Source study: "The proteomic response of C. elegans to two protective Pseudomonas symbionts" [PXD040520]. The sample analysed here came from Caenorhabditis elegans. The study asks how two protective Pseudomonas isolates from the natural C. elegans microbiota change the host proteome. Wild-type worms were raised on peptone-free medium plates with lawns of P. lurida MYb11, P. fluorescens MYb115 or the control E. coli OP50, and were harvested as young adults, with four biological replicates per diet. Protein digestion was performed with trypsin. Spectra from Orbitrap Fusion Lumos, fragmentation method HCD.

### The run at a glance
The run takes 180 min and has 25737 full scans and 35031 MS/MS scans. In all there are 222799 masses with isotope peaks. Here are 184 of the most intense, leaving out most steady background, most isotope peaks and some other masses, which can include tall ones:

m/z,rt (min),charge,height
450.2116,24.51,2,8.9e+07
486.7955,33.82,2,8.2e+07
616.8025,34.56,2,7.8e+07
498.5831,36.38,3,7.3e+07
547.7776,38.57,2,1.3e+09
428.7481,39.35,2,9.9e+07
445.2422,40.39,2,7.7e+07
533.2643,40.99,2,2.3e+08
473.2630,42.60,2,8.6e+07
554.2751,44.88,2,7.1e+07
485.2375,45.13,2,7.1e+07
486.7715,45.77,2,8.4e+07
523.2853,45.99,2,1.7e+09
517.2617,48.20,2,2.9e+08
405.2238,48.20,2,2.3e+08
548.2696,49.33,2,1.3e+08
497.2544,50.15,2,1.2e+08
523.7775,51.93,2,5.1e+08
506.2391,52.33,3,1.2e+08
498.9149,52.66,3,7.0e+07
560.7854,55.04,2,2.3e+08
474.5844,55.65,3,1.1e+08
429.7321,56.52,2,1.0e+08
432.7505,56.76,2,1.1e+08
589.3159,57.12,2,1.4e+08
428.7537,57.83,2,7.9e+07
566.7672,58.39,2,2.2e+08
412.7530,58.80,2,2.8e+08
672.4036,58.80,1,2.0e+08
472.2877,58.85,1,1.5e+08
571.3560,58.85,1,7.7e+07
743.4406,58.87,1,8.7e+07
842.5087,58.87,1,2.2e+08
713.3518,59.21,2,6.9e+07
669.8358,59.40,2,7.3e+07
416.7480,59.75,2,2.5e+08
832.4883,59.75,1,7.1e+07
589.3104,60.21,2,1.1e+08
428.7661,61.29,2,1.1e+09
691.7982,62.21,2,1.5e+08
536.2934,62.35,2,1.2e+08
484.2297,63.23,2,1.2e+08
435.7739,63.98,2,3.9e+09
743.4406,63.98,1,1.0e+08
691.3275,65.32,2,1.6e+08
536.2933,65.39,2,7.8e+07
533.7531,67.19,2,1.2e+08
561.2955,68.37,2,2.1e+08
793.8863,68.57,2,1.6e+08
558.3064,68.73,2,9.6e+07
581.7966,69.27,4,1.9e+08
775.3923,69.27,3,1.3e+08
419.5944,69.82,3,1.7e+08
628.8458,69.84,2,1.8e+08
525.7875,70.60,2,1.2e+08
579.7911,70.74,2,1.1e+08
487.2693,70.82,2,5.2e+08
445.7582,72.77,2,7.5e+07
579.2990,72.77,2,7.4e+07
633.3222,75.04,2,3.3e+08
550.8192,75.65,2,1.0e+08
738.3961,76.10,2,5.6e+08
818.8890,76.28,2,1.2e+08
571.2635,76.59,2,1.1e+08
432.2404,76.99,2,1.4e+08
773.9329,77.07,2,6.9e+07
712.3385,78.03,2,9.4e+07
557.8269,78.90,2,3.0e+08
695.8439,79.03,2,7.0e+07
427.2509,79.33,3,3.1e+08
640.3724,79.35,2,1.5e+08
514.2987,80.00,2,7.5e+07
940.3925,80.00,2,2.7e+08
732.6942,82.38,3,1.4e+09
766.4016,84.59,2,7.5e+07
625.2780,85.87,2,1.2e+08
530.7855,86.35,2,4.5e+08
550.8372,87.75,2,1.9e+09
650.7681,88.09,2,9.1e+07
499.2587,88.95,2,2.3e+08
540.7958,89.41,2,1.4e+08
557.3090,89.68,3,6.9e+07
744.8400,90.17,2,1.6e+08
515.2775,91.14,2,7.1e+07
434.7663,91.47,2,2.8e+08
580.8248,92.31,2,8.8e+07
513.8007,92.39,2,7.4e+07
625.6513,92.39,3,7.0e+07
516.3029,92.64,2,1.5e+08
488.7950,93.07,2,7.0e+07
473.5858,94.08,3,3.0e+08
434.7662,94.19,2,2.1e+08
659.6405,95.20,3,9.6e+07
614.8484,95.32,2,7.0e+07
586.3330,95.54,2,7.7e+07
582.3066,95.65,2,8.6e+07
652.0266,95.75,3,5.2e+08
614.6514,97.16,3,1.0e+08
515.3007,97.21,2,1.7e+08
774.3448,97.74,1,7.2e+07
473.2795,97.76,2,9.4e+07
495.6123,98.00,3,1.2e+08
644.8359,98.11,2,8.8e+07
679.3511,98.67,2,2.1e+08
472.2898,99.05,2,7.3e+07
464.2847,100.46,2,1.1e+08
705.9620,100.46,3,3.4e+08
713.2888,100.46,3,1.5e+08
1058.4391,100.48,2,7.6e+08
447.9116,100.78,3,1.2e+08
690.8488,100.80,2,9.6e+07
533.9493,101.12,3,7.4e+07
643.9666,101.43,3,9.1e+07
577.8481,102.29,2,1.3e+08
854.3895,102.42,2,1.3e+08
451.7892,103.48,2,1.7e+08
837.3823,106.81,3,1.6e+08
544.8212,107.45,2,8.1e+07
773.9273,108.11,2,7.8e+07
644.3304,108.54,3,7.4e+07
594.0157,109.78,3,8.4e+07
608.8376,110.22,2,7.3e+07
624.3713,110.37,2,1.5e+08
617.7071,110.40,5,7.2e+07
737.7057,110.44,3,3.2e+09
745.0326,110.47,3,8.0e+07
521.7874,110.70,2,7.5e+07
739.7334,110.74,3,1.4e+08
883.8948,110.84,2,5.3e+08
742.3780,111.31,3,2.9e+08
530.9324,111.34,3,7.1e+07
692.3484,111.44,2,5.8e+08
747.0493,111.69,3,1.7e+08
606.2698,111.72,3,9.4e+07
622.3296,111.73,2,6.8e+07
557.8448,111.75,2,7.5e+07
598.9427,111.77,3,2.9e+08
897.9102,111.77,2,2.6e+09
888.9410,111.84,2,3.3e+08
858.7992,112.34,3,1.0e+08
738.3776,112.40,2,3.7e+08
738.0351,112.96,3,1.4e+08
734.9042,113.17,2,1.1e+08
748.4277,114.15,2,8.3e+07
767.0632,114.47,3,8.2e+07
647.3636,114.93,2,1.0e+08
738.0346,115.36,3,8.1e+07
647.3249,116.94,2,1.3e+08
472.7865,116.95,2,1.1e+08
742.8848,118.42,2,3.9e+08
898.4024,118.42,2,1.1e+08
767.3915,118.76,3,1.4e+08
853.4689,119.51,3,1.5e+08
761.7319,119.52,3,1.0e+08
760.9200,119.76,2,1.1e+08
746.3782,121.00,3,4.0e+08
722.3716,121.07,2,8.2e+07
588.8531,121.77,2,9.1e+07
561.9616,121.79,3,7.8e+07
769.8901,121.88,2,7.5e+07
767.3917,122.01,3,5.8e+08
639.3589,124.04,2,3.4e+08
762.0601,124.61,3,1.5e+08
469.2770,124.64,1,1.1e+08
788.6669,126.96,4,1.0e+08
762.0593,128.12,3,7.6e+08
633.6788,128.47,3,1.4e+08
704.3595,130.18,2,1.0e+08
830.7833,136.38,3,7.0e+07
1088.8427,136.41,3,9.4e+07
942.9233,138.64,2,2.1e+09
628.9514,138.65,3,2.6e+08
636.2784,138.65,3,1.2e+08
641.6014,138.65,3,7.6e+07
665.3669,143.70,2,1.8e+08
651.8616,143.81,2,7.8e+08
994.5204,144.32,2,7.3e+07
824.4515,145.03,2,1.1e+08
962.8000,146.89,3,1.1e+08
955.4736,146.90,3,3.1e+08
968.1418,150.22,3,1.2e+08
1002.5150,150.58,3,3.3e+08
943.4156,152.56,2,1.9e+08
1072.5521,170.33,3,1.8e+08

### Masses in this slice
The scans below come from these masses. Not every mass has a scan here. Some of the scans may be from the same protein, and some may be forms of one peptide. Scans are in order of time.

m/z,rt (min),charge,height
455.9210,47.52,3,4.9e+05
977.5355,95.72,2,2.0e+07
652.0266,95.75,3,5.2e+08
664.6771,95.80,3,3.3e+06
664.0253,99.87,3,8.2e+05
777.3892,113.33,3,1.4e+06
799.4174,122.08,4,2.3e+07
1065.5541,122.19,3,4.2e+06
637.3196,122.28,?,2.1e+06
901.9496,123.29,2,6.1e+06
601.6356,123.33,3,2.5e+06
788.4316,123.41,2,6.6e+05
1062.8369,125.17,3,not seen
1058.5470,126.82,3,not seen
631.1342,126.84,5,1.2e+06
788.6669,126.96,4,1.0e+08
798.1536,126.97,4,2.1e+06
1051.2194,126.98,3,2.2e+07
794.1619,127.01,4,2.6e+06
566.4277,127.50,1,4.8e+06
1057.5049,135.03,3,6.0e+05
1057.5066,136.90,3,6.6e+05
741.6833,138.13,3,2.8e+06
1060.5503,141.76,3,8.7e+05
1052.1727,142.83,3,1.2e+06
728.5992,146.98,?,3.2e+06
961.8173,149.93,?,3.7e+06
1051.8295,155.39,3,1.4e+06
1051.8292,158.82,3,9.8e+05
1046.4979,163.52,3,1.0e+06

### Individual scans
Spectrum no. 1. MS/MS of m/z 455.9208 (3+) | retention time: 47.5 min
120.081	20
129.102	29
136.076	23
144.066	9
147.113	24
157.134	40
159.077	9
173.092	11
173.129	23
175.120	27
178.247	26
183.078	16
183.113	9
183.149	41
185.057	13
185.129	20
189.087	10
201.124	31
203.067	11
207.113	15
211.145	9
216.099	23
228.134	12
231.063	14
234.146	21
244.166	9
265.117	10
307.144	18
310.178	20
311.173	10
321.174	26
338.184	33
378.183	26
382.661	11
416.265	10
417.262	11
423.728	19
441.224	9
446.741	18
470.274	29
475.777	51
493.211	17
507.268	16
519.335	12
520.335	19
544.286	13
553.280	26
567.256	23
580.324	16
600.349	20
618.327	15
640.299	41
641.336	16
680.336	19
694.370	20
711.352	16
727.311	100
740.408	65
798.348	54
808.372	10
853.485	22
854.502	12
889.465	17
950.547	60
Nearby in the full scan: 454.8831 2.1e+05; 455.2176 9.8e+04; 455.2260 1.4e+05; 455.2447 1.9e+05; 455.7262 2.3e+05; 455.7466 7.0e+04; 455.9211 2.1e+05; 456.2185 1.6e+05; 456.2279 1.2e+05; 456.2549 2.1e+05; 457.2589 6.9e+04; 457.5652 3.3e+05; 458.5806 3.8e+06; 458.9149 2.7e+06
What it could be: {"LSSQPIGNVHVSK": "99%"}
From: Translation initiation factor eIF2B subunit epsilon (eif-2bepsilon, Q18994)
Annotation: 129.102 -> y1-H2O | 147.113 -> y1 | 173.129 -> a2 | 183.113 -> b2-H2O | 201.124 -> b2 | 234.146 -> y2 | 470.274 -> y4 | 475.777 -> y9(2+) | 618.327 -> y12-NH3(2+) | 740.408 -> y7 | 853.485 -> y8 | 950.547 -> y9
Probable co-eluting peptide: LASFDAC(+57.02)K, 2+, precursor 456.22. Ions: 185.129 -> b2 | 307.144 -> y2 | 378.183 -> y3 | 493.211 -> y4 | 727.311 -> y6 | 798.348 -> y7

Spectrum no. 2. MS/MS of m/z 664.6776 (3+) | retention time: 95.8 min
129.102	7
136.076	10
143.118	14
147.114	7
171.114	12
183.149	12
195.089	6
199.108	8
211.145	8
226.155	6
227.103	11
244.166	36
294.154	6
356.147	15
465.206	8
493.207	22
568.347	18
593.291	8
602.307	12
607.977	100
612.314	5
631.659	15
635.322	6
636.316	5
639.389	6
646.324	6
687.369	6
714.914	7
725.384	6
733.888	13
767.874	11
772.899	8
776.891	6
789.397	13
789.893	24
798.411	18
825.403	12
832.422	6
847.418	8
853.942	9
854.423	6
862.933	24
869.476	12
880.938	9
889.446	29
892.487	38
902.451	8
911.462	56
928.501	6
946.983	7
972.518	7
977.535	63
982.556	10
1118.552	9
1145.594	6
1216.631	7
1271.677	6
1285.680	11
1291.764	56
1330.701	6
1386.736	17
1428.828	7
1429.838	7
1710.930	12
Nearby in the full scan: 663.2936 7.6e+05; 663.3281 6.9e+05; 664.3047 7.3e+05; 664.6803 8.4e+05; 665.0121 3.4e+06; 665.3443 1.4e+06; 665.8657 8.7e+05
What it could be: {"VAPEEHPVLLTEAPLNPK with a potassium ion in place of a proton (+37.956 Da) (unlocalised)": "90%"}
From: Actin-1 (act-1, P0DM41) (or a close relative)
Annotation: 129.102 -> y1-H2O | 143.118 -> a2 | 147.114 -> y1 | 171.114 -> b2 | 226.155 -> y2-H2O | 244.166 -> y2 | 568.347 -> y5 | 607.977 -> y16(3+) | 631.659 -> y17(3+) | 639.389 -> y6 | 714.914 -> y13(2+) | 789.893 -> y14-NH3(2+) | 798.411 -> y14(2+) | 853.942 -> y15-H2O(2+) | 854.423 -> y15-NH3(2+) | 862.933 -> y15(2+) | 869.476 -> y8 | 902.451 -> y16-H2O(2+) | 911.462 -> y16(2+) | 946.983 -> y17(2+) | 982.556 -> y9 | 1291.764 -> y12 | 1428.828 -> y13 | 1429.838 -> y13 M+1

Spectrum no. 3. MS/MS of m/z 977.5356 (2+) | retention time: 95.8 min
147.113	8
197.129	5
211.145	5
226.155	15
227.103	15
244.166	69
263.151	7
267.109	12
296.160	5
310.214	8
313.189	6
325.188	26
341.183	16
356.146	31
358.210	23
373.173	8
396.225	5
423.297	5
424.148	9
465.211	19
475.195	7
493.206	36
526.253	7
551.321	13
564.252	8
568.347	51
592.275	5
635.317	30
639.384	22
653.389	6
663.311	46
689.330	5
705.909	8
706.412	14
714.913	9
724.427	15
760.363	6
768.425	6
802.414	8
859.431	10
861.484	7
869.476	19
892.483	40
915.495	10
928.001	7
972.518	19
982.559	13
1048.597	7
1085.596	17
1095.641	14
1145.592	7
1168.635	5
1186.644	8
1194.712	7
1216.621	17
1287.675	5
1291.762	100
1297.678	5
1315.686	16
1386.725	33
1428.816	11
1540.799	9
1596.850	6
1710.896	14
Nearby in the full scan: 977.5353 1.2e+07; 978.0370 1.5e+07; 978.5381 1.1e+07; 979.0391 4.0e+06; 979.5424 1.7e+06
Relative to scan 2, the neutral mass is about 37.95 Da lighter. Shared peaks include that scan's y2, y5, y6, y8, y9, y12, y13 and y13(2+). Moved by the same mass, divided by the ion's charge: scan 2's y16(2+) to 892.483, y17(2+) to 928.001.
What it could be: {"VAPEEHPVLLTEAPLNPK": "99%"}
From: Actin-1 (act-1, P0DM41) (or a close relative)
Annotation: 147.113 -> y1 | 197.129 -> int. PV | 211.145 -> int. PL | 226.155 -> y2-H2O | 227.103 -> int. PE | 244.166 -> y2 | 267.109 -> int. EH | 310.214 -> int. PVL | 325.188 -> int. PLN | 341.183 -> y3-NH3 | 356.146 -> int. PEE | 358.210 -> y3 | 396.225 -> int. APLN | 423.297 -> int. PVLL | 493.206 -> int. PEEH | 526.253 -> b5 | 551.321 -> y5-NH3 | 568.347 -> y5 | 635.317 -> a6 | 639.384 -> y6 | 653.389 -> int. PVLLTE | 663.311 -> b6 | 689.330 -> int. PEEHPV | 705.909 -> y13-H2O(2+) | 706.412 -> y13-H2O(2+) M+1 | 714.913 -> y13(2+) | 760.363 -> b7 | 768.425 -> y7 | 859.431 -> b8 | 869.476 -> y8 | 892.483 -> y16(2+) | 928.001 -> y17(2+) | 972.518 -> b9 | 982.559 -> y9 | 1085.596 -> b10 | 1095.641 -> y10 | 1168.635 -> b11-H2O | 1186.644 -> b11 | 1194.712 -> y11 | 1291.762 -> y12 | 1297.678 -> b12-H2O | 1315.686 -> b12 | 1386.725 -> b13 | 1428.816 -> y13 | 1596.850 -> b15 | 1710.896 -> b16

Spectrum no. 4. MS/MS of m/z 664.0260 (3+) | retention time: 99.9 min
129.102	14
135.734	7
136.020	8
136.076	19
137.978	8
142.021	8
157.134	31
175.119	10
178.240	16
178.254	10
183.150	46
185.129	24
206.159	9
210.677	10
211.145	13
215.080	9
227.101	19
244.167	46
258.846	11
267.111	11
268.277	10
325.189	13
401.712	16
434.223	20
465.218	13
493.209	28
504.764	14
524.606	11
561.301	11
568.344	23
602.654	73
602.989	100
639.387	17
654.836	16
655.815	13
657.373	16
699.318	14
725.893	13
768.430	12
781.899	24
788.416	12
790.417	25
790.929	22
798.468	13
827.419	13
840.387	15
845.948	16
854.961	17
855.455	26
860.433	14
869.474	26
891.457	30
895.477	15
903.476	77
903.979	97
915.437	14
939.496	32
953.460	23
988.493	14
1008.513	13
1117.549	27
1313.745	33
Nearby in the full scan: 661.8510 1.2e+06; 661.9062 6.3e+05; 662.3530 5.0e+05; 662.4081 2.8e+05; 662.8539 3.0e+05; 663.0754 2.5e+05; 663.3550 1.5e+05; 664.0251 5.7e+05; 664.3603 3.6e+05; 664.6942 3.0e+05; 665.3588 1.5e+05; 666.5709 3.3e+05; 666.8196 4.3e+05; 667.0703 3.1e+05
What it could be: no peptide assigned

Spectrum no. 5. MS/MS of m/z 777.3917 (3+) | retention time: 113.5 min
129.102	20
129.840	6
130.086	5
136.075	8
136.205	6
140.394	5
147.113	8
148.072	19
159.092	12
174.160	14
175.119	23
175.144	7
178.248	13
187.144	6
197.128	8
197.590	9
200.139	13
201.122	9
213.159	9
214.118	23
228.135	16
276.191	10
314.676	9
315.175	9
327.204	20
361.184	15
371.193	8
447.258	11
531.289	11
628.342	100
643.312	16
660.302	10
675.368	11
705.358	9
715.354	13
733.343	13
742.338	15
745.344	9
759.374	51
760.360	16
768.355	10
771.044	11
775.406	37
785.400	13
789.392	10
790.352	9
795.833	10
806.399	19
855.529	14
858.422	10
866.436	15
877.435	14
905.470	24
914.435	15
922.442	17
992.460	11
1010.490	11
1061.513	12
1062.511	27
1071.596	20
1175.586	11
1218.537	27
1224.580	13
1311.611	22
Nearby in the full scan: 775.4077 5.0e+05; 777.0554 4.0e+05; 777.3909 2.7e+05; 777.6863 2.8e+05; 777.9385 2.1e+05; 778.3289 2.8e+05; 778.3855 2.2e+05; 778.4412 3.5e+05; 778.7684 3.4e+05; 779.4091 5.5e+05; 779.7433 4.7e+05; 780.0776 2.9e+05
What it could be: {"KDLYANTVLSGGTSM(+15.99)FPGIADR picked at isotope +1": "99%"}
From: a variant or close relative of Actin-1 (act-1, P0DM41)
Annotation: 136.075 -> Imm-Y | 175.119 -> y1 | 314.676 -> y6(2+) | 315.175 -> y6(2+) M+1 | 361.184 -> y3 | 531.289 -> y5 | 628.342 -> y6 | 705.358 -> b6 | 771.044 -> parent-H2O(3+) | 775.406 -> y7 | 789.392 -> b7-NH3 | 806.399 -> b7 | 905.470 -> b8 | 922.442 -> y8 | 992.460 -> y9-NH3 | 1224.580 -> y12 | 1311.611 -> y13

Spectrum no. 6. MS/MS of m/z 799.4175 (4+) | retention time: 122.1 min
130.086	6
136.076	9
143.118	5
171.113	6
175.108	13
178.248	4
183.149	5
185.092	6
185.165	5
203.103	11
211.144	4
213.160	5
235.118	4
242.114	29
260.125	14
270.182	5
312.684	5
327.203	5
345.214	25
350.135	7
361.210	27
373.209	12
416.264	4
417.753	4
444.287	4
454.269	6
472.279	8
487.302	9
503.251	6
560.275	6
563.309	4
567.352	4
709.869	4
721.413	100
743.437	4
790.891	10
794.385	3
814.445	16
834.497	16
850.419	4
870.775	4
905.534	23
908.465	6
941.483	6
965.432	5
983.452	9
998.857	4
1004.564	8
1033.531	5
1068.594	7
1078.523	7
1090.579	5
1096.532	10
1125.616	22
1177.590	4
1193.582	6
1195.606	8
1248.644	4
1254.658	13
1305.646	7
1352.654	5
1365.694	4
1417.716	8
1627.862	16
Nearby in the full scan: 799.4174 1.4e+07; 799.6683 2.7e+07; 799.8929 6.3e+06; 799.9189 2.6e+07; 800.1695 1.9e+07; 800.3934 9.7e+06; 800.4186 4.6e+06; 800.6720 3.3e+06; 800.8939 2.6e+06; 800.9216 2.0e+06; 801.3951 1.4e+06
What it could be: {"TTGIVLDTGDGVTHTVPIYEGYALPHAIQR": "99%"}
From: a variant or close relative of Actin-1 (act-1, P0DM41)
Annotation: 136.076 -> Imm-Y | 143.118 -> int. GI-CO | 171.113 -> int. GI | 175.108 -> a2 | 183.149 -> int. PI-CO | 185.092 -> b2-H2O | 185.165 -> int. IV-CO | 203.103 -> b2 | 211.144 -> int. PI | 213.160 -> int. IV | 235.118 -> int. PH | 242.114 -> b3-H2O | 260.125 -> b3 | 270.182 -> int. GIV | 312.684 -> y5(2+) | 345.214 -> a4 | 350.135 -> int. YEG | 361.210 -> y6(2+) | 373.209 -> b4 | 416.264 -> y3 | 417.753 -> y7(2+) | 454.269 -> b5-H2O | 472.279 -> b5 | 487.302 -> y4 | 503.251 -> int. PIYE | 560.275 -> int. PIYEG | 563.309 -> y10(2+) | 567.352 -> b6-H2O | 721.413 -> y6 | 814.445 -> y14(2+) | 834.497 -> y7 | 870.775 -> y24(3+) | 905.534 -> y8 | 908.465 -> y25(3+) | 941.483 -> y26(3+) | 1068.594 -> y9 | 1125.616 -> y10 | 1254.658 -> y11 | 1305.646 -> y24(2+) | 1417.716 -> y12 | 1627.862 -> y14

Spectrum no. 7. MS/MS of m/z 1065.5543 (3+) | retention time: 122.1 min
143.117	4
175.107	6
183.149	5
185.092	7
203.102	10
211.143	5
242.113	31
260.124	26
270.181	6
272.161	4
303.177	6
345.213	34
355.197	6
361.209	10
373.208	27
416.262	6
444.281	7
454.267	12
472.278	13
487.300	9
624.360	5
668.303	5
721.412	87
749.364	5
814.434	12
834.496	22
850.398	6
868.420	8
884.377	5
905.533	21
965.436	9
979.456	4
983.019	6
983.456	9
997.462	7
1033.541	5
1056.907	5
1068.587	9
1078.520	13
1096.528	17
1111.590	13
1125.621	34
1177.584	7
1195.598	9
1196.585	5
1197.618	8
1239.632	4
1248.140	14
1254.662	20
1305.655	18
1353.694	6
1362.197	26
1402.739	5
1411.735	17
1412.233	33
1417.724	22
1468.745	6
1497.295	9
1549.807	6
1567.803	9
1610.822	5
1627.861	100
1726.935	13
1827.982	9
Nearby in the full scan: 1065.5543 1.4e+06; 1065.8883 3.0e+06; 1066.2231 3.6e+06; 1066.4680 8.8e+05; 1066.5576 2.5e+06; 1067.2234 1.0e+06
The same neutral mass as scan 6, at another charge and at about the same time. Recurring here: scan 6's y8, y9, y10, y11, y12, y14, y14(2+) and y24(2+).
What it could be: {"TTGIVLDTGDGVTHTVPIYEGYALPHAIQR": "99%"}
From: a variant or close relative of Actin-1 (act-1, P0DM41)
Annotation: 175.107 -> a2 | 183.149 -> int. PI-CO | 185.092 -> b2-H2O | 203.102 -> b2 | 211.143 -> int. PI | 242.113 -> b3-H2O | 260.124 -> b3 | 270.181 -> int. GIV | 272.161 -> int. TGI | 303.177 -> y2 | 345.213 -> a4 | 355.197 -> b4-H2O | 361.209 -> y6(2+) | 373.208 -> b4 | 416.262 -> y3 | 444.281 -> a5 | 454.267 -> b5-H2O | 472.278 -> b5 | 487.300 -> y4 | 624.360 -> y5 | 721.412 -> y6 | 814.434 -> y14(2+) | 834.496 -> y7 | 905.533 -> y8 | 983.019 -> y17(2+) | 1033.541 -> y18(2+) | 1068.587 -> y9 | 1111.590 -> y20(2+) | 1125.621 -> y10 | 1197.618 -> y22(2+) | 1239.632 -> y23-NH3(2+) | 1248.140 -> y23(2+) | 1254.662 -> y11 | 1305.655 -> y24(2+) | 1353.694 -> y25-NH3(2+) | 1362.197 -> y25(2+) | 1411.735 -> y26(2+) | 1412.233 -> y26(2+) M+1 | 1417.724 -> y12 | 1567.803 -> b16 | 1610.822 -> y14-NH3 | 1627.861 -> y14 | 1726.935 -> y15 | 1827.982 -> y16

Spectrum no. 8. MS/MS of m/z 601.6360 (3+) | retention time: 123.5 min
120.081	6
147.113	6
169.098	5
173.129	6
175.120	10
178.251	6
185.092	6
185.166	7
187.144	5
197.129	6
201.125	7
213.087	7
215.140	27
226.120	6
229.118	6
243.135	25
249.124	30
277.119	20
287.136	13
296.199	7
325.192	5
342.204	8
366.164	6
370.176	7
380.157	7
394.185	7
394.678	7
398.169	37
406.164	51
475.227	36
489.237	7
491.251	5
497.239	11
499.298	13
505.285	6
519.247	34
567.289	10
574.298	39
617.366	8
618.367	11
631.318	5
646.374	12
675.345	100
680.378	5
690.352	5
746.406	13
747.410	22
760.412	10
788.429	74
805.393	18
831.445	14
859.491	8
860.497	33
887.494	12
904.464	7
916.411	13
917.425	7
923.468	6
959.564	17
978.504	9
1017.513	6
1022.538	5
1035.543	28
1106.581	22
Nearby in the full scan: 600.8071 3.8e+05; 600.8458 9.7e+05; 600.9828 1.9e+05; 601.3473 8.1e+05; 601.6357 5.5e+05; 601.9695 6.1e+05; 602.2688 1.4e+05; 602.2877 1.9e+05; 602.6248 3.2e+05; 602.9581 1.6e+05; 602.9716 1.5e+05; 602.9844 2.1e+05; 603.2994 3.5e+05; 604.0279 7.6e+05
What it could be: {"(+26.02)-SYELPDGQVITVGNER": "85%"}
From: Actin-1 (act-1, P0DM41) (or a close relative)
Annotation: 173.129 -> int. TV-CO | 175.120 -> y1 | 185.092 -> int. PD-CO | 187.144 -> int. IT-CO | 197.129 -> int. IT-H2O | 201.125 -> int. TV | 213.087 -> int. PD | 215.140 -> int. IT | 243.135 -> int. EL | 249.124 -> a2 | 277.119 -> b2 | 287.136 -> y2-NH3 | 398.169 -> int. PDGQ | 406.164 -> b3 | 475.227 -> y4 | 491.251 -> a4 | 497.239 -> int. PDGQV | 519.247 -> b4 | 574.298 -> y5 | 675.345 -> y6 | 788.429 -> y7 | 887.494 -> y8 | 916.411 -> b8

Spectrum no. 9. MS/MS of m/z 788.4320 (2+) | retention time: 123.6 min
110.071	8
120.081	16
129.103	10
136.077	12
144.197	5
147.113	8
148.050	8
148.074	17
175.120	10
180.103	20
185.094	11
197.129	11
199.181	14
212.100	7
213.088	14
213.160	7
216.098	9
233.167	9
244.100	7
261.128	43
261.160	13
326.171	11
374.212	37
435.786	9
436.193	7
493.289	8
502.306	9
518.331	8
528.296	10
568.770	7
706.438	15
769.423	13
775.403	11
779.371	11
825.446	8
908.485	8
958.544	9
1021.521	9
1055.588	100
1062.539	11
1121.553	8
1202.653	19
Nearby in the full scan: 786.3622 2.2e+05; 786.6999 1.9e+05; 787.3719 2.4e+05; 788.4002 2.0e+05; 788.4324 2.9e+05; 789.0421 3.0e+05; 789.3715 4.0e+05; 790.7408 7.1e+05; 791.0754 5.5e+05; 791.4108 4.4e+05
What it could be: {"LM(+15.99)LFPAANSLNQLK": "90%"}
From: Translation initiation factor eIF2B subunit epsilon (eif-2bepsilon, Q18994)
Annotation: 120.081 -> Imm-F | 129.103 -> y1-H2O | 147.113 -> y1 | 197.129 -> b2-CH4SO | 233.167 -> int. LF-CO | 261.128 -> b2 | 261.160 -> int. LF | 374.212 -> b3 | 502.306 -> y4 | 528.296 -> y10(2+) | 958.544 -> y9 | 1055.588 -> y10 | 1202.653 -> y11

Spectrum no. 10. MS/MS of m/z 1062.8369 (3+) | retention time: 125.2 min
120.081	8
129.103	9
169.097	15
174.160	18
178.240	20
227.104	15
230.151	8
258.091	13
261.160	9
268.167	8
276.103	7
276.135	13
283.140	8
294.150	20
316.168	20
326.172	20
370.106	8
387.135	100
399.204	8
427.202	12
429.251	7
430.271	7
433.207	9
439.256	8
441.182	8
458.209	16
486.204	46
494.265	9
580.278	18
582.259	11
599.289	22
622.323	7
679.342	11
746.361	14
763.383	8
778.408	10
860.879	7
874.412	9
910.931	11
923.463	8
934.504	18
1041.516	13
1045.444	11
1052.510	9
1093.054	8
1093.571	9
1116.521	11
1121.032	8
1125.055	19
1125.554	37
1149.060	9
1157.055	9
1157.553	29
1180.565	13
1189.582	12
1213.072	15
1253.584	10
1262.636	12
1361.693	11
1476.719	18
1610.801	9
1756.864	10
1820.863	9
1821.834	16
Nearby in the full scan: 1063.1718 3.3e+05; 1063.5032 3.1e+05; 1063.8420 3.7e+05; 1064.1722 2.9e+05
What it could be: {"C(+57.02)PEVLFQPAFIGM(+15.99)EGAGIHETTYQSIM(+15.99)K": "90%"}
From: a variant or close relative of Actin-1 (act-1, P0DM41)
Annotation: 120.081 -> Imm-F | 129.103 -> y1-H2O | 230.151 -> y2-CH4SO | 258.091 -> b2 | 294.150 -> y2 | 316.168 -> int. PAF | 326.172 -> int. PEV | 387.135 -> b3 | 429.251 -> int. PAFI | 430.271 -> y4-CH4SO | 439.256 -> int. PEVL | 458.209 -> a4 | 486.204 -> b4 | 494.265 -> y4 | 599.289 -> b5 | 622.323 -> y5 | 746.361 -> b6 | 874.412 -> b7 | 1041.516 -> parent-CH4SO(3+) | 1116.521 -> y9 | 1125.055 -> y21-CH4SO(2+) | 1125.554 -> y21-CH4SO(2+) M+1 | 1157.055 -> y21(2+) | 1189.582 -> b10 | 1253.584 -> y10 | 1476.719 -> y13-H2O | 1820.863 -> b17

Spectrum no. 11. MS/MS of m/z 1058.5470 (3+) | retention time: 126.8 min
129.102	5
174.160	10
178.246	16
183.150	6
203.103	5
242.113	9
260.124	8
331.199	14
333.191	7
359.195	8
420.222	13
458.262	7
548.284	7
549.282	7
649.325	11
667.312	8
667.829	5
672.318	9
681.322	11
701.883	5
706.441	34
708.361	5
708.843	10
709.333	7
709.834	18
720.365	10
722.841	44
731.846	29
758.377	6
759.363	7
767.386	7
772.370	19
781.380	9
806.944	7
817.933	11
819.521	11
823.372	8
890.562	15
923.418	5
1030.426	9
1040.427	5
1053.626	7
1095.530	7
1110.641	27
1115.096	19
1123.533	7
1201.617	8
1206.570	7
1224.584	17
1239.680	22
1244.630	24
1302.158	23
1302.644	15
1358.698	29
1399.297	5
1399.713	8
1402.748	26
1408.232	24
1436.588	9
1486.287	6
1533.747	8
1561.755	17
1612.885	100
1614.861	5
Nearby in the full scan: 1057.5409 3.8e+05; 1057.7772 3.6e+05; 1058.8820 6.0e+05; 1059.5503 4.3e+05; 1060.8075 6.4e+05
What it could be: {"TTGVVLDSGDGVTHTVPIYEGYALPHAILR plus a sodium ion in place of a proton (+21.982 Da), site not determined": "90%"}
From: Actin-1 (act-1, P0DM41) (or a close relative)
Annotation: 203.103 -> b2 | 242.113 -> b3-H2O | 260.124 -> b3 | 331.199 -> a4 | 359.195 -> b4 | 458.262 -> b5 | 672.318 -> b14-H2O(2+) | 681.322 -> b14(2+) | 701.883 -> y12(2+) | 706.441 -> y6 | 722.841 -> b15-H2O(2+) | 731.846 -> b15(2+) | 772.370 -> b16-H2O(2+) | 781.380 -> b16(2+) | 806.944 -> y14(2+) | 819.521 -> y7 | 890.562 -> y8 | 1053.626 -> y9 | 1095.530 -> a12 | 1110.641 -> y10 | 1123.533 -> b12 | 1206.570 -> b13-H2O | 1224.584 -> b13 | 1239.680 -> y11 | 1244.630 -> y23(2+) | 1302.158 -> y24(2+) | 1358.698 -> y25(2+) | 1399.713 -> y26-NH3(2+) | 1402.748 -> y12 | 1408.232 -> y26(2+) | 1486.287 -> y28(2+) | 1561.755 -> b16 | 1612.885 -> y14

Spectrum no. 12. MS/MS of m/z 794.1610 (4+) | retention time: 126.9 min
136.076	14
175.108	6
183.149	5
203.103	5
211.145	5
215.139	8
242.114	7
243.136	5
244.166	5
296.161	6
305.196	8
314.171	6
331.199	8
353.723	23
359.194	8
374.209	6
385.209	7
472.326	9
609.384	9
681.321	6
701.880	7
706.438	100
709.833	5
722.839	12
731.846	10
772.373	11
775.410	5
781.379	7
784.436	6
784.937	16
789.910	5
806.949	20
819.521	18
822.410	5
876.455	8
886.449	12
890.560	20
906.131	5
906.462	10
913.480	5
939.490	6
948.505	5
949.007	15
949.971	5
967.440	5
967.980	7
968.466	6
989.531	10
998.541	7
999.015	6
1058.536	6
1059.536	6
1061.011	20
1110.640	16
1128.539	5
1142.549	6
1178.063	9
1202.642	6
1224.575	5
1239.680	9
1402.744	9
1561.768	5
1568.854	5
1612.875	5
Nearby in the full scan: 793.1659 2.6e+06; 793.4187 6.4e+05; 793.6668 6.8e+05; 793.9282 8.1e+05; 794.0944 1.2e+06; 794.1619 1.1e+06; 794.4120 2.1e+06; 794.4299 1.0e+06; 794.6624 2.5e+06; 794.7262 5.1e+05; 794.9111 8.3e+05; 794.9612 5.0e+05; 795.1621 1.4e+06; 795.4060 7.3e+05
The same neutral mass as scan 11, in a different charge state and at about the same time. Shared peaks include scan 11's y7, y8, y10, y11, y12, y12(2+), y14 and y14(2+).
What it could be: {"TTGVVLDSGDGVTHTVPIYEGYALPHAILR, carrying a sodium ion in place of a proton (+21.982 Da) at an undetermined site": "90%"}
From: Actin-1 (act-1, P0DM41) (or a close relative)
Annotation: 136.076 -> Imm-Y | 175.108 -> a2 | 183.149 -> int. PI-CO | 203.103 -> b2 | 211.145 -> int. PI | 242.114 -> b3-H2O | 305.196 -> y5(2+) | 331.199 -> a4 | 353.723 -> y6(2+) | 359.194 -> b4 | 374.209 -> int. PIY | 472.326 -> y4 | 609.384 -> y5 | 681.321 -> b14(2+) | 701.880 -> y12(2+) | 706.438 -> y6 | 722.839 -> b15-H2O(2+) | 731.846 -> b15(2+) | 772.373 -> b16-H2O(2+) | 781.379 -> b16(2+) | 789.910 -> parent-NH3(4+) | 806.949 -> y14(2+) | 819.521 -> y7 | 886.449 -> b18(2+) | 890.560 -> y8 | 906.131 -> y25(3+) | 906.462 -> y25(3+) M+1 | 967.440 -> b10 | 967.980 -> b19(2+) | 1061.011 -> b21(2+) | 1110.640 -> y10 | 1142.549 -> b22(2+) | 1178.063 -> b23(2+) | 1224.575 -> b13 | 1239.680 -> y11 | 1402.744 -> y12 | 1612.875 -> y14

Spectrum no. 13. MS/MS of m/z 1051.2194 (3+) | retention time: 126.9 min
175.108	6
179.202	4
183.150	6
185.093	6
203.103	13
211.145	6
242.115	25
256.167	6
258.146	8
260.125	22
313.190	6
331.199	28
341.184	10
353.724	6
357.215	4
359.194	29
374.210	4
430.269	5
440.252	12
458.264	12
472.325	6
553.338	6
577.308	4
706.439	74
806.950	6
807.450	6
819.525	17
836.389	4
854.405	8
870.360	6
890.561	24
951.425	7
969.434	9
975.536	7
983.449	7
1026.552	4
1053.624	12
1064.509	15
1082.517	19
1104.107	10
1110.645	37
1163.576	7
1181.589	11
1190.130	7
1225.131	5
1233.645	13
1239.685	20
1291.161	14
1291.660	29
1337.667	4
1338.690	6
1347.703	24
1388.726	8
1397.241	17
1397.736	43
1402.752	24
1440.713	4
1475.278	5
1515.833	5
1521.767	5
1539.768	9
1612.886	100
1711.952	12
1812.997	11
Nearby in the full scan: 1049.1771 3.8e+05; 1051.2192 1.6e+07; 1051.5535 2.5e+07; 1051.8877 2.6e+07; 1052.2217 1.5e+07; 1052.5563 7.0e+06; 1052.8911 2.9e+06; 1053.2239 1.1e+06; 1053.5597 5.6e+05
Compared with scan 12, the neutral mass is about 21.98 Da lighter. Shared peaks include scan 12's y6(2+), y7, y8, y10, y11, y12, y14 and y14(2+).
What it could be: {"TTGVVLDSGDGVTHTVPIYEGYALPHAILR": "99%"}
From: Actin-1 (act-1, P0DM41) (or a close relative)
Annotation: 175.108 -> a2 | 183.150 -> int. PI-CO | 185.093 -> b2-H2O | 203.103 -> b2 | 211.145 -> int. PI | 242.115 -> b3-H2O | 256.167 -> int. GVV | 258.146 -> int. TGV | 260.125 -> b3 | 331.199 -> a4 | 341.184 -> b4-H2O | 353.724 -> y6(2+) | 357.215 -> int. TGVV | 359.194 -> b4 | 374.210 -> int. PIY | 430.269 -> a5 | 440.252 -> b5-H2O | 458.264 -> b5 | 472.325 -> y4 | 553.338 -> b6-H2O | 706.439 -> y6 | 806.950 -> y14(2+) | 807.450 -> y14(2+) M+1 | 819.525 -> y7 | 890.561 -> y8 | 975.536 -> y17(2+) | 1053.624 -> y9 | 1104.107 -> y20(2+) | 1110.645 -> y10 | 1190.130 -> y22(2+) | 1225.131 -> y23-NH3(2+) | 1233.645 -> y23(2+) | 1239.685 -> y11 | 1291.161 -> y24(2+) | 1291.660 -> y24(2+) M+1 | 1338.690 -> y25-H2O(2+) | 1347.703 -> y25(2+) | 1388.726 -> y26-NH3(2+) | 1397.241 -> y26(2+) | 1397.736 -> y26(2+) M+1 | 1402.752 -> y12 | 1440.713 -> b15 | 1475.278 -> y28(2+) | 1515.833 -> y13 | 1521.767 -> b16-H2O | 1539.768 -> b16 | 1612.886 -> y14 | 1711.952 -> y15 | 1812.997 -> y16

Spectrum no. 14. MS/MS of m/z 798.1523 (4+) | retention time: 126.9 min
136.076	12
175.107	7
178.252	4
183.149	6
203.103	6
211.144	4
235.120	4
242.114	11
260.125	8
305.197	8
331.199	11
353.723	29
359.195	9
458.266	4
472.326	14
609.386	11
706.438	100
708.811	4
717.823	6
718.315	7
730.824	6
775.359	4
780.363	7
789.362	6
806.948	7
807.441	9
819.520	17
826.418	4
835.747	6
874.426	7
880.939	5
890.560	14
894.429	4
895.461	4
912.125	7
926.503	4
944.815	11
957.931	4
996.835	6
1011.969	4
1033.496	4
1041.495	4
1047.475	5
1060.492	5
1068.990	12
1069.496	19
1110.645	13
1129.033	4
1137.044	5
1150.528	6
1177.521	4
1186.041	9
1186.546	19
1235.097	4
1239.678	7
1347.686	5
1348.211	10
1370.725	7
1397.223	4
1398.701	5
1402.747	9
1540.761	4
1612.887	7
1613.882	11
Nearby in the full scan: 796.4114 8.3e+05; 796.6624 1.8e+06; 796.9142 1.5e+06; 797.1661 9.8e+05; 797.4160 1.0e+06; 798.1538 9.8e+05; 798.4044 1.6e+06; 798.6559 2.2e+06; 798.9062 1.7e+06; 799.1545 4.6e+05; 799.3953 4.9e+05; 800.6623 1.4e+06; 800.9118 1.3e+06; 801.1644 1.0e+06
What it could be: {"TTGVVLDSGDGVTHTVPIYEGYALPHAILR and a calcium ion in place of two protons (+37.947 Da), position not fixed by the fragments": "40%"}
From: Actin-1 (act-1, P0DM41) (or a close relative), if the peptide is right
Annotation: 136.076 -> Imm-Y | 175.107 -> a2 | 183.149 -> int. PI-CO | 203.103 -> b2 | 211.144 -> int. PI | 235.120 -> int. PH | 242.114 -> b3-H2O | 260.125 -> b3 | 305.197 -> y5(2+) | 331.199 -> a4 | 353.723 -> y6(2+) | 359.195 -> b4 | 458.266 -> b5 | 472.326 -> y4 | 609.386 -> y5 | 706.438 -> y6 | 730.824 -> b15-H2O(2+) | 780.363 -> b16-H2O(2+) | 789.362 -> b16(2+) | 806.948 -> y14(2+) | 819.520 -> y7 | 890.560 -> y8 | 894.429 -> b18(2+) | 1068.990 -> b21(2+) | 1069.496 -> b21(2+) M+1 | 1110.645 -> y10 | 1150.528 -> b22(2+) | 1186.041 -> b23(2+) | 1186.546 -> b23(2+) M+1 | 1239.678 -> y11 | 1402.747 -> y12 | 1612.887 -> y14 | 1613.882 -> y14 M+1

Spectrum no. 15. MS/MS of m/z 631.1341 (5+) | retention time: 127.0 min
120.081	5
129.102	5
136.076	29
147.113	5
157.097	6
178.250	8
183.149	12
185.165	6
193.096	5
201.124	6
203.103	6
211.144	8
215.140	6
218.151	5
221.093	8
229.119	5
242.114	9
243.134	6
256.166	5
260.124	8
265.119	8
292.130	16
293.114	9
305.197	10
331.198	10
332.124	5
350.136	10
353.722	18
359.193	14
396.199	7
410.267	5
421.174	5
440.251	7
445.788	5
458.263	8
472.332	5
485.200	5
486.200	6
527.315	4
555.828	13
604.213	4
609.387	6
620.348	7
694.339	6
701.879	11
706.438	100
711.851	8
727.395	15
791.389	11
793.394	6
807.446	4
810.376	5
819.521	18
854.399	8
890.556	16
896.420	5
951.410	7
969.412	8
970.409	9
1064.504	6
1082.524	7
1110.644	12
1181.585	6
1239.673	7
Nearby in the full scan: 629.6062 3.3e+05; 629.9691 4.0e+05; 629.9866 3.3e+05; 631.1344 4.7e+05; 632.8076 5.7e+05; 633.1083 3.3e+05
The same neutral mass as scan 13, at another charge and at about the same time. Shared peaks include that scan's b5, y4, y6, y6(2+), y7, y8, y10 and y11.
What it could be: {"TTGVVLDSGDGVTHTVPIYEGYALPHAILR": "90%"}
From: Actin-1 (act-1, P0DM41) (or a close relative)
Annotation: 129.102 -> int. GV-CO | 136.076 -> Imm-Y | 157.097 -> int. GV | 183.149 -> int. PI-CO | 193.096 -> int. GY-CO | 201.124 -> int. VT | 203.103 -> b2 | 211.144 -> int. PI | 221.093 -> int. GY | 229.119 -> int. LD | 242.114 -> b3-H2O | 256.166 -> int. GVV | 260.124 -> b3 | 265.119 -> int. YE-CO | 292.130 -> int. GYA | 293.114 -> int. YE | 305.197 -> y5(2+) | 331.198 -> a4 | 332.124 -> int. YEG-H2O | 350.136 -> int. YEG | 353.722 -> y6(2+) | 359.193 -> b4 | 410.267 -> y7(2+) | 421.174 -> int. EGYA | 440.251 -> b5-H2O | 445.788 -> y8(2+) | 458.263 -> b5 | 472.332 -> y4 | 527.315 -> y9(2+) | 555.828 -> y10(2+) | 609.387 -> y5 | 620.348 -> y11(2+) | 701.879 -> y12(2+) | 706.438 -> y6 | 711.851 -> b15-H2O(2+) | 819.521 -> y7 | 890.556 -> y8 | 1110.644 -> y10 | 1239.673 -> y11

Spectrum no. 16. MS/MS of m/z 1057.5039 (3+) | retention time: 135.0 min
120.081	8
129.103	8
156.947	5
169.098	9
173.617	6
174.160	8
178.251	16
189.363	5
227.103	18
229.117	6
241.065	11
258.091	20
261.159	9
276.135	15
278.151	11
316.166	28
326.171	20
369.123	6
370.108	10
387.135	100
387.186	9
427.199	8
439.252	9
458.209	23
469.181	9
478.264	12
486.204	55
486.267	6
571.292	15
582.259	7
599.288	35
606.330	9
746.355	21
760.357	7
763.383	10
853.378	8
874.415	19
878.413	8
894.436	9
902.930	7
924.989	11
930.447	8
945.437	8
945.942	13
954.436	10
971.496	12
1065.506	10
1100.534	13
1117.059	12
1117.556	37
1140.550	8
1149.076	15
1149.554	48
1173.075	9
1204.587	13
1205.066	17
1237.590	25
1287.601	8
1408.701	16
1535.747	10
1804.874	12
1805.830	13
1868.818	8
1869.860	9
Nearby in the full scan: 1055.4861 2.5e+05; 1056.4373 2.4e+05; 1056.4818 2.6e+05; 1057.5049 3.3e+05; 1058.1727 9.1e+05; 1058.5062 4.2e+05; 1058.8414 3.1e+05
Against scan 10, the neutral mass is about 16.00 Da lighter. The peaks in common include scan 10's b2, b3, b4, b5, b6 and b7. Shifted by that mass: scan 10's y2 to 278.151, y5 to 606.330, y9 to 1100.534, y10 to 1237.590.
What it could be: {"C(+57.02)PEVLFQPAFIGM(+15.99)EGAGIHETTYQSIMK": "99%"}
From: a variant or close relative of Actin-1 (act-1, P0DM41)
Annotation: 120.081 -> Imm-F | 129.103 -> y1-H2O | 169.098 -> int. PA | 227.103 -> int. PE | 229.117 -> int. EV | 258.091 -> b2 | 261.159 -> int. LF | 276.135 -> int. FQ | 278.151 -> y2 | 316.166 -> int. PAF | 326.171 -> int. PEV | 369.123 -> b3-H2O | 387.135 -> b3 | 458.209 -> a4 | 486.204 -> b4 | 571.292 -> a5 | 599.288 -> b5 | 606.330 -> y5 | 746.355 -> b6 | 874.415 -> b7 | 954.436 -> b8-NH3 | 971.496 -> y8 | 1100.534 -> y9 | 1140.550 -> y21-NH3(2+) | 1237.590 -> y10 | 1535.747 -> y14

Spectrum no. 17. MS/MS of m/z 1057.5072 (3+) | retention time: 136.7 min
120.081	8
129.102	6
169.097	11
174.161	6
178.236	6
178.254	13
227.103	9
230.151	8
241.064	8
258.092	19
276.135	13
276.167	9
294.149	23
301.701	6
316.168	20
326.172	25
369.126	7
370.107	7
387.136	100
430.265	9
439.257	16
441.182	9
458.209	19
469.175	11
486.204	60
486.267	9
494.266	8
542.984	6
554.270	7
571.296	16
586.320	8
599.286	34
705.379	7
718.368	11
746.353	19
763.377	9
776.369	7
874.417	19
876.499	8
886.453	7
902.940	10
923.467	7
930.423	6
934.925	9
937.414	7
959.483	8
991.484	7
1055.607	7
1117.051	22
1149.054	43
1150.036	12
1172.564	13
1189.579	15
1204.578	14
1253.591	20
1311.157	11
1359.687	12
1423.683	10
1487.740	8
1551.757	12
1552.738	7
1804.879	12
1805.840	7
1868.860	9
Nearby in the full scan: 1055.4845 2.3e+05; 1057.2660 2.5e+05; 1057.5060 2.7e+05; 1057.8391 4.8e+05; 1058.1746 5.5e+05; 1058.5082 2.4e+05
The same precursor as scan 16, but 2 min later. A modification may sit on another residue here, which would move the fragments between the two sites. Recurring here: scan 16's b2, b3, b4, b5, b6 and b7.
What it could be: {"C(+57.02)PEVLFQPAFIGMEGAGIHETTYQSIM(+15.99)K": "99%"}
From: a variant or close relative of Actin-1 (act-1, P0DM41)
Annotation: 120.081 -> Imm-F | 129.102 -> y1-H2O | 169.097 -> int. PA | 227.103 -> int. PE | 230.151 -> y2-CH4SO | 258.092 -> b2 | 276.135 -> int. FQ | 294.149 -> y2 | 316.168 -> int. PAF | 326.172 -> int. PEV | 369.126 -> b3-H2O | 387.136 -> b3 | 430.265 -> y4-CH4SO | 439.257 -> int. PEVL | 458.209 -> a4 | 486.204 -> b4 | 494.266 -> y4 | 571.296 -> a5 | 599.286 -> b5 | 746.353 -> b6 | 874.417 -> b7 | 902.940 -> y17-CH4SO(2+) | 934.925 -> y17(2+) | 959.483 -> y18-CH4SO(2+) | 991.484 -> y18(2+) | 1117.051 -> y21-CH4SO(2+) | 1149.054 -> y21(2+) | 1189.579 -> b10 | 1204.578 -> y22-NH3(2+) | 1253.591 -> y10 | 1359.687 -> b12 | 1423.683 -> y12 | 1551.757 -> y14 | 1868.860 -> y17

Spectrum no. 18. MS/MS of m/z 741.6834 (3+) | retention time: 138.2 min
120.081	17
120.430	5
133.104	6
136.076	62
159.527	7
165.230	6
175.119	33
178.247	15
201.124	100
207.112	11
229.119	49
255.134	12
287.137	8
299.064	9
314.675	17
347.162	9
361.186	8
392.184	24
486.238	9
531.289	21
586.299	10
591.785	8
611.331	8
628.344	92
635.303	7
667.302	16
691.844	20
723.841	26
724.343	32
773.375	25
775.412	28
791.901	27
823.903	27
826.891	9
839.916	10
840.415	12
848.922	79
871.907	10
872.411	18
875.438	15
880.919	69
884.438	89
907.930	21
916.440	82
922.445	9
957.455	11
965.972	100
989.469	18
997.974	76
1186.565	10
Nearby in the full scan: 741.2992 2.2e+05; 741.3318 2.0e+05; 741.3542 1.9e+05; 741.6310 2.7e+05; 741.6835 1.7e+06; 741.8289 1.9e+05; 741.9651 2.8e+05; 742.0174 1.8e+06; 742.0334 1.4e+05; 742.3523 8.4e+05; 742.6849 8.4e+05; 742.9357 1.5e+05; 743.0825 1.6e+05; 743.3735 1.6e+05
What it could be: unidentified

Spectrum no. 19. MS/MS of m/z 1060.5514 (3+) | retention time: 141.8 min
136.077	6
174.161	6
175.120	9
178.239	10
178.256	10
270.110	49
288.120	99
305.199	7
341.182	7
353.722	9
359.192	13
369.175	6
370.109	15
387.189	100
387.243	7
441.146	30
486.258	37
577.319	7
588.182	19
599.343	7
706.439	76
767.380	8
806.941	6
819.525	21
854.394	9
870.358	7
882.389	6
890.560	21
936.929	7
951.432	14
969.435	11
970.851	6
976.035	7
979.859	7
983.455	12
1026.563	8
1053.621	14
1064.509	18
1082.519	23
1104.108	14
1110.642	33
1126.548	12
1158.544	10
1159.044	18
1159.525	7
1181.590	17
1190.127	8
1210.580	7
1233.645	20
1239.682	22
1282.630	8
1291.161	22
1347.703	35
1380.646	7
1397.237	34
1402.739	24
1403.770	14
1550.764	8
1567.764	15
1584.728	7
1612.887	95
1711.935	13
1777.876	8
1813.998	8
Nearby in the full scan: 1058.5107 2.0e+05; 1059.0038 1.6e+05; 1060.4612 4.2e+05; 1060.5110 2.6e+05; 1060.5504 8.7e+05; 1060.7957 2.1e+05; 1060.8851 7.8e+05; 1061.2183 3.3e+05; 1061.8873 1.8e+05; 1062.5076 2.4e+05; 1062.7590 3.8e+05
Against scan 13, this peptide measures about 28.00 Da heavier. Shared peaks include scan 13's y14(2+), y15, y20(2+), y22(2+), y23(2+), y24(2+), y25(2+) and y26(2+). Moved by the same mass: scan 13's b3 to 288.120, b4 to 387.189, b5 to 486.258, b16 to 1567.764.
What it could be: {"(+27.99)-TTGVVLDSGDGVTHTVPIYEGYALPHAILR": "90%"}
From: Actin-1 (act-1, P0DM41) (or a close relative)
Annotation: 136.077 -> Imm-Y | 175.120 -> y1 | 270.110 -> b3-H2O | 288.120 -> b3 | 305.199 -> y5(2+) | 353.722 -> y6(2+) | 359.192 -> a4 | 369.175 -> b4-H2O | 387.189 -> b4 | 486.258 -> b5 | 599.343 -> b6 | 706.439 -> y6 | 806.941 -> y14(2+) | 819.525 -> y7 | 890.560 -> y8 | 1053.621 -> y9 | 1104.108 -> y20(2+) | 1110.642 -> y10 | 1190.127 -> y22(2+) | 1233.645 -> y23(2+) | 1239.682 -> y11 | 1282.630 -> y24-NH3(2+) | 1291.161 -> y24(2+) | 1347.703 -> y25(2+) | 1397.237 -> y26(2+) | 1402.739 -> y12 | 1567.764 -> b16 | 1612.887 -> y14 | 1711.935 -> y15

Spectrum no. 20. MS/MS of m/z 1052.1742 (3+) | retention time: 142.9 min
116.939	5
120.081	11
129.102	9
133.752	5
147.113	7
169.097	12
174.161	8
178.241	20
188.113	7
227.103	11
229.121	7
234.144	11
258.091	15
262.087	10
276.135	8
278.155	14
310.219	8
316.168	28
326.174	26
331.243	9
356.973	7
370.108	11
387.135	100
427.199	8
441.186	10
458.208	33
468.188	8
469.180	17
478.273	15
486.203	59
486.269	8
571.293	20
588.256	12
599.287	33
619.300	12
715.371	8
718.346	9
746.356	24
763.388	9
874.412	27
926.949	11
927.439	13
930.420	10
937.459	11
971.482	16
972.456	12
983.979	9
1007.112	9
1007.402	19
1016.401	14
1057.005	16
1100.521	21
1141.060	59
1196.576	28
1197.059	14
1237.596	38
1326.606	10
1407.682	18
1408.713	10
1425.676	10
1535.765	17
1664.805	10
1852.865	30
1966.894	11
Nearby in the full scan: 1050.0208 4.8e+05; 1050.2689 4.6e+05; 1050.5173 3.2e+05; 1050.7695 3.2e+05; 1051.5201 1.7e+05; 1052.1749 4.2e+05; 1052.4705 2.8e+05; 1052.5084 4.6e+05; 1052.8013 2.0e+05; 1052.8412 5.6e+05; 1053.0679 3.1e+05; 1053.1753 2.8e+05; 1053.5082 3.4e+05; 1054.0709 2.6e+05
Compared with scan 16, this peptide measures about 15.99 Da lighter. Shared peaks include scan 16's b4, b5, b6, b7, y2, y9, y10 and y14.
What it could be: {"C(+57.02)PEVLFQPAFIGMEGAGIHETTYQSIMK": "99%"}
From: a variant or close relative of Actin-1 (act-1, P0DM41)
Annotation: 120.081 -> Imm-F | 129.102 -> y1-H2O | 147.113 -> y1 | 169.097 -> int. PA | 227.103 -> int. PE | 229.121 -> int. EV | 258.091 -> b2 | 276.135 -> int. FQ | 278.155 -> y2 | 316.168 -> int. PAF | 326.174 -> int. PEV | 387.135 -> b3 | 458.208 -> a4 | 468.188 -> b4-H2O | 478.273 -> y4 | 486.203 -> b4 | 571.293 -> a5 | 599.287 -> b5 | 619.300 -> y10(2+) | 746.356 -> b6 | 874.412 -> b7 | 926.949 -> y17(2+) | 971.482 -> b8 | 1057.005 -> y19(2+) | 1100.521 -> y9 | 1141.060 -> y21(2+) | 1196.576 -> y22-NH3(2+) | 1237.596 -> y10 | 1407.682 -> y12 | 1535.765 -> y14 | 1664.805 -> y15 | 1852.865 -> y17

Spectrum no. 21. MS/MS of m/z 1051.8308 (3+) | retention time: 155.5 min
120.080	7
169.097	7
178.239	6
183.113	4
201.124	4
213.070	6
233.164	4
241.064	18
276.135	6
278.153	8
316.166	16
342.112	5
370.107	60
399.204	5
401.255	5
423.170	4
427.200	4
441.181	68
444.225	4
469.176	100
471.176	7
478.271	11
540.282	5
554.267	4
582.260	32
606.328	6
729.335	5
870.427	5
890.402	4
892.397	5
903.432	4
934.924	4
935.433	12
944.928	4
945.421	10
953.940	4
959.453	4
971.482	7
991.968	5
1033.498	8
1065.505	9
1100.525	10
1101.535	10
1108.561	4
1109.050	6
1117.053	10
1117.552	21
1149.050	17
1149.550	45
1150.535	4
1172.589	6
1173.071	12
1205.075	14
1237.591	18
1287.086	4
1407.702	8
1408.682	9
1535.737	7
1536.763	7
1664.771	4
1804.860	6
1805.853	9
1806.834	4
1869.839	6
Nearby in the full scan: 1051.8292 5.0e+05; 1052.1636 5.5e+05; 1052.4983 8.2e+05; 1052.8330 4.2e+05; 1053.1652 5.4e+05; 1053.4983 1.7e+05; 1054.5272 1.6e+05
Relative to scan 16, the neutral mass is about 17.02 Da lighter. Recurring here: scan 16's y2, y5, y8, y9, y10 and y14. Moved by the same mass: that scan's b2 to 241.064, b3 to 370.107, b4 to 469.176, b5 to 582.260, b6 to 729.335.
What it could be: {"C(+39.99)PEVLFQPAFIGM(+15.99)EGAGIHETTYQSIMK": "70%"}
From: a variant or close relative of Actin-1 (act-1, P0DM41), if the peptide is right
Annotation: 120.080 -> Imm-F | 169.097 -> int. PA | 183.113 -> int. SI-H2O | 201.124 -> int. SI | 213.070 -> a2 | 241.064 -> b2 | 276.135 -> int. FQ | 278.153 -> y2 | 316.166 -> int. PAF | 342.112 -> a3 | 370.107 -> b3 | 441.181 -> a4 | 444.225 -> int. FQPA | 469.176 -> b4 | 478.271 -> y4 | 554.267 -> a5 | 582.260 -> b5 | 606.328 -> y5 | 729.335 -> b6 | 870.427 -> y7 | 934.924 -> y17(2+) | 971.482 -> y8 | 1100.525 -> y9 | 1101.535 -> y9 M+1 | 1117.053 -> y21-CH4SO(2+) | 1117.552 -> y21-CH4SO(2+) M+1 | 1149.050 -> y21(2+) | 1149.550 -> y21(2+) M+1 | 1237.591 -> y10 | 1407.702 -> y12 | 1535.737 -> y14 | 1664.771 -> y15 | 1804.860 -> y17-CH4SO | 1805.853 -> y17-CH4SO M+1

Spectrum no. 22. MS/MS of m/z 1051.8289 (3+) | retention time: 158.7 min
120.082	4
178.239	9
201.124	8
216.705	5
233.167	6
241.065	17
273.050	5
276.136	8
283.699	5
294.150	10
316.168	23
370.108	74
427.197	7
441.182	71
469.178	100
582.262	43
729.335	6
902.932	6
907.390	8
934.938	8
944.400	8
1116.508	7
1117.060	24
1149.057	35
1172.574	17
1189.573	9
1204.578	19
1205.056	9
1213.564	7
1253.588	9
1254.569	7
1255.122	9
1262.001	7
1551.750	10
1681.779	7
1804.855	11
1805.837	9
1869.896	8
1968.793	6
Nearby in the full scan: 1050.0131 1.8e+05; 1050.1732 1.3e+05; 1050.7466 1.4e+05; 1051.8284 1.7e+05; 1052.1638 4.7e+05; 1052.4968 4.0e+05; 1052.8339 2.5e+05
What it could be: {"C(+39.99)PEVLFQPAFIGMEGAGIHETTYQSIM(+15.99)K": "40%"}
From: a variant or close relative of Actin-1 (act-1, P0DM41), if the peptide is right
Annotation: 120.082 -> Imm-F | 201.124 -> int. SI | 241.065 -> b2 | 276.136 -> int. FQ | 294.150 -> y2 | 316.168 -> int. PAF | 370.108 -> b3 | 441.182 -> a4 | 469.178 -> b4 | 582.262 -> b5 | 729.335 -> b6 | 902.932 -> y17-CH4SO(2+) | 934.938 -> y17(2+) | 1117.060 -> y21-CH4SO(2+) | 1149.057 -> y21(2+) | 1204.578 -> y22-NH3(2+) | 1253.588 -> y10 | 1551.750 -> y14 | 1804.855 -> y17-CH4SO

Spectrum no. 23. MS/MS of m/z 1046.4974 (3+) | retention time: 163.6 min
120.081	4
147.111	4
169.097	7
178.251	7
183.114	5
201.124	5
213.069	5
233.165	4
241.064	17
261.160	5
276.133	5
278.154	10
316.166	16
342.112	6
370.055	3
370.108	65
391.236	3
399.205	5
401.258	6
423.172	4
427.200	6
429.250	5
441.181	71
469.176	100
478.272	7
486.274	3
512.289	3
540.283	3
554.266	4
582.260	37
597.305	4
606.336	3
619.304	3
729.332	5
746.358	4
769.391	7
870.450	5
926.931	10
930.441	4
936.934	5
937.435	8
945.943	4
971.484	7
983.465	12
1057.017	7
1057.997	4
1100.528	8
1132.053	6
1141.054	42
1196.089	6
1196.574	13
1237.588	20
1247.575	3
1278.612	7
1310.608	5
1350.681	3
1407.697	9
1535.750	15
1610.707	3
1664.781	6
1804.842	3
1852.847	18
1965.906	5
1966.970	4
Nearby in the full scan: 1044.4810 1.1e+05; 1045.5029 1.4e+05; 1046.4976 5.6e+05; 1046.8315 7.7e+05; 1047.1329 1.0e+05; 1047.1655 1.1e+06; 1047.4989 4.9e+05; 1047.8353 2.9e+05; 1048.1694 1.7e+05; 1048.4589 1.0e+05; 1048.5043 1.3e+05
Relative to scan 20, the neutral mass is about 17.03 Da lighter. Recurring here: that scan's y10(2+), y12, y14, y15, y17, y17(2+), y19(2+) and y21(2+). Moved by the same mass: scan 20's b2 to 241.064, b3 to 370.108, b4 to 469.176, b5 to 582.260, b6 to 729.332.
What it could be: {"C(+39.99)PEVLFQPAFIGMEGAGIHETTYQSIMK": "75%"}
From: a variant or close relative of Actin-1 (act-1, P0DM41), if the peptide is right
Annotation: 120.081 -> Imm-F | 147.111 -> y1 | 169.097 -> int. PA | 183.114 -> int. SI-H2O | 201.124 -> int. SI | 213.069 -> a2 | 233.165 -> int. LF-CO | 241.064 -> b2 | 261.160 -> int. LF | 276.133 -> int. FQ | 278.154 -> y2 | 316.166 -> int. PAF | 342.112 -> a3 | 370.108 -> b3 | 391.236 -> y3 | 429.250 -> int. PAFI | 441.181 -> a4 | 469.176 -> b4 | 478.272 -> y4 | 486.274 -> int. LFQP | 554.266 -> a5 | 582.260 -> b5 | 606.336 -> y5 | 619.304 -> y10(2+) | 729.332 -> b6 | 769.391 -> y6 | 870.450 -> y7 | 926.931 -> y17(2+) | 971.484 -> y8 | 983.465 -> y18(2+) | 1057.017 -> y19(2+) | 1100.528 -> y9 | 1132.053 -> y21-H2O(2+) | 1141.054 -> y21(2+) | 1196.089 -> y22-H2O(2+) | 1196.574 -> y22-NH3(2+) | 1237.588 -> y10 | 1278.612 -> y23(2+) | 1350.681 -> y11 | 1407.697 -> y12 | 1535.750 -> y14 | 1664.781 -> y15 | 1852.847 -> y17 | 1965.906 -> y18

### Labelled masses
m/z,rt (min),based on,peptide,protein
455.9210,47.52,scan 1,LSSQPIGNVHVSK,eif-2bepsilon
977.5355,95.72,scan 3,VAPEEHPVLLTEAPLNPK,act-1 (or a close relative)
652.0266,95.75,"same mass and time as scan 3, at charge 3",VAPEEHPVLLTEAPLNPK,act-1 (or a close relative)
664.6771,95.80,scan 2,VAPEEHPVLLTEAPLNPK with a potassium ion in place of a proton (+37.956 Da) (unlocalised),act-1 (or a close relative)
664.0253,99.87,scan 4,unassigned,-
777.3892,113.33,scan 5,KDLYANTVLSGGTSM(+15.99)FPGIADR picked at isotope +1,a variant or close relative of act-1
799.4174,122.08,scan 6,TTGIVLDTGDGVTHTVPIYEGYALPHAIQR,a variant or close relative of act-1
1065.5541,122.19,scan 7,TTGIVLDTGDGVTHTVPIYEGYALPHAIQR,a variant or close relative of act-1
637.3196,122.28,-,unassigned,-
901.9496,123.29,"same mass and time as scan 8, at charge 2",(+26.02)-SYELPDGQVITVGNER,act-1 (or a close relative)
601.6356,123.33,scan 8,(+26.02)-SYELPDGQVITVGNER,act-1 (or a close relative)
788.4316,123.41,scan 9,LM(+15.99)LFPAANSLNQLK,eif-2bepsilon
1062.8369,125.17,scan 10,C(+57.02)PEVLFQPAFIGM(+15.99)EGAGIHETTYQSIM(+15.99)K,a variant or close relative of act-1
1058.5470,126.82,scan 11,"TTGVVLDSGDGVTHTVPIYEGYALPHAILR and a sodium ion in place of a proton (+21.982 Da), position not fixed by the fragments",act-1 (or a close relative)
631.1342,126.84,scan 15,TTGVVLDSGDGVTHTVPIYEGYALPHAILR,act-1 (or a close relative)
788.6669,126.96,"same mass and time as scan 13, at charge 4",TTGVVLDSGDGVTHTVPIYEGYALPHAILR,act-1 (or a close relative)
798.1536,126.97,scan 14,TTGVVLDSGDGVTHTVPIYEGYALPHAILR with a calcium ion in place of two protons (+37.947 Da); the site is not settled (only a guess),"act-1 (or a close relative), if the peptide is right"
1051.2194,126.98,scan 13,TTGVVLDSGDGVTHTVPIYEGYALPHAILR,act-1 (or a close relative)
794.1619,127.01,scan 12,TTGVVLDSGDGVTHTVPIYEGYALPHAILR with a sodium ion in place of a proton (+21.982 Da) (unlocalised),act-1 (or a close relative)
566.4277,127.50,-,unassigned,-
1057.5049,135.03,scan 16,C(+57.02)PEVLFQPAFIGM(+15.99)EGAGIHETTYQSIMK,a variant or close relative of act-1
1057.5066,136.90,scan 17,C(+57.02)PEVLFQPAFIGMEGAGIHETTYQSIM(+15.99)K,a variant or close relative of act-1
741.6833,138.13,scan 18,unassigned,-
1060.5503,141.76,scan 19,(+27.99)-TTGVVLDSGDGVTHTVPIYEGYALPHAILR,act-1 (or a close relative)
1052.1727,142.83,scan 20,C(+57.02)PEVLFQPAFIGMEGAGIHETTYQSIMK,a variant or close relative of act-1
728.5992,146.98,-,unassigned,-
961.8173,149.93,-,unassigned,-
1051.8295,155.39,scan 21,C(+39.99)PEVLFQPAFIGM(+15.99)EGAGIHETTYQSIMK (uncertain),"a variant or close relative of act-1, if the peptide is right"
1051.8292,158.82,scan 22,C(+39.99)PEVLFQPAFIGMEGAGIHETTYQSIM(+15.99)K (only a guess),"a variant or close relative of act-1, if the peptide is right"
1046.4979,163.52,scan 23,C(+39.99)PEVLFQPAFIGMEGAGIHETTYQSIMK (uncertain),"a variant or close relative of act-1, if the peptide is right"

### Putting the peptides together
- Scans 1 and 9: 2 peptides of Translation initiation factor eIF2B subunit epsilon (eif-2bepsilon, Q18994). These scans cover residues 179-192 and 431-443 of its 666 residues.
- Scans 2, 3, 5, 6, 7, 8, 10, 11, 12, 13, 15, 16, 17, 19 and 20: 6 peptides of Actin-1 (act-1, P0DM41) or of its close relatives. Scans 14, 21, 22 and 23 may belong here too.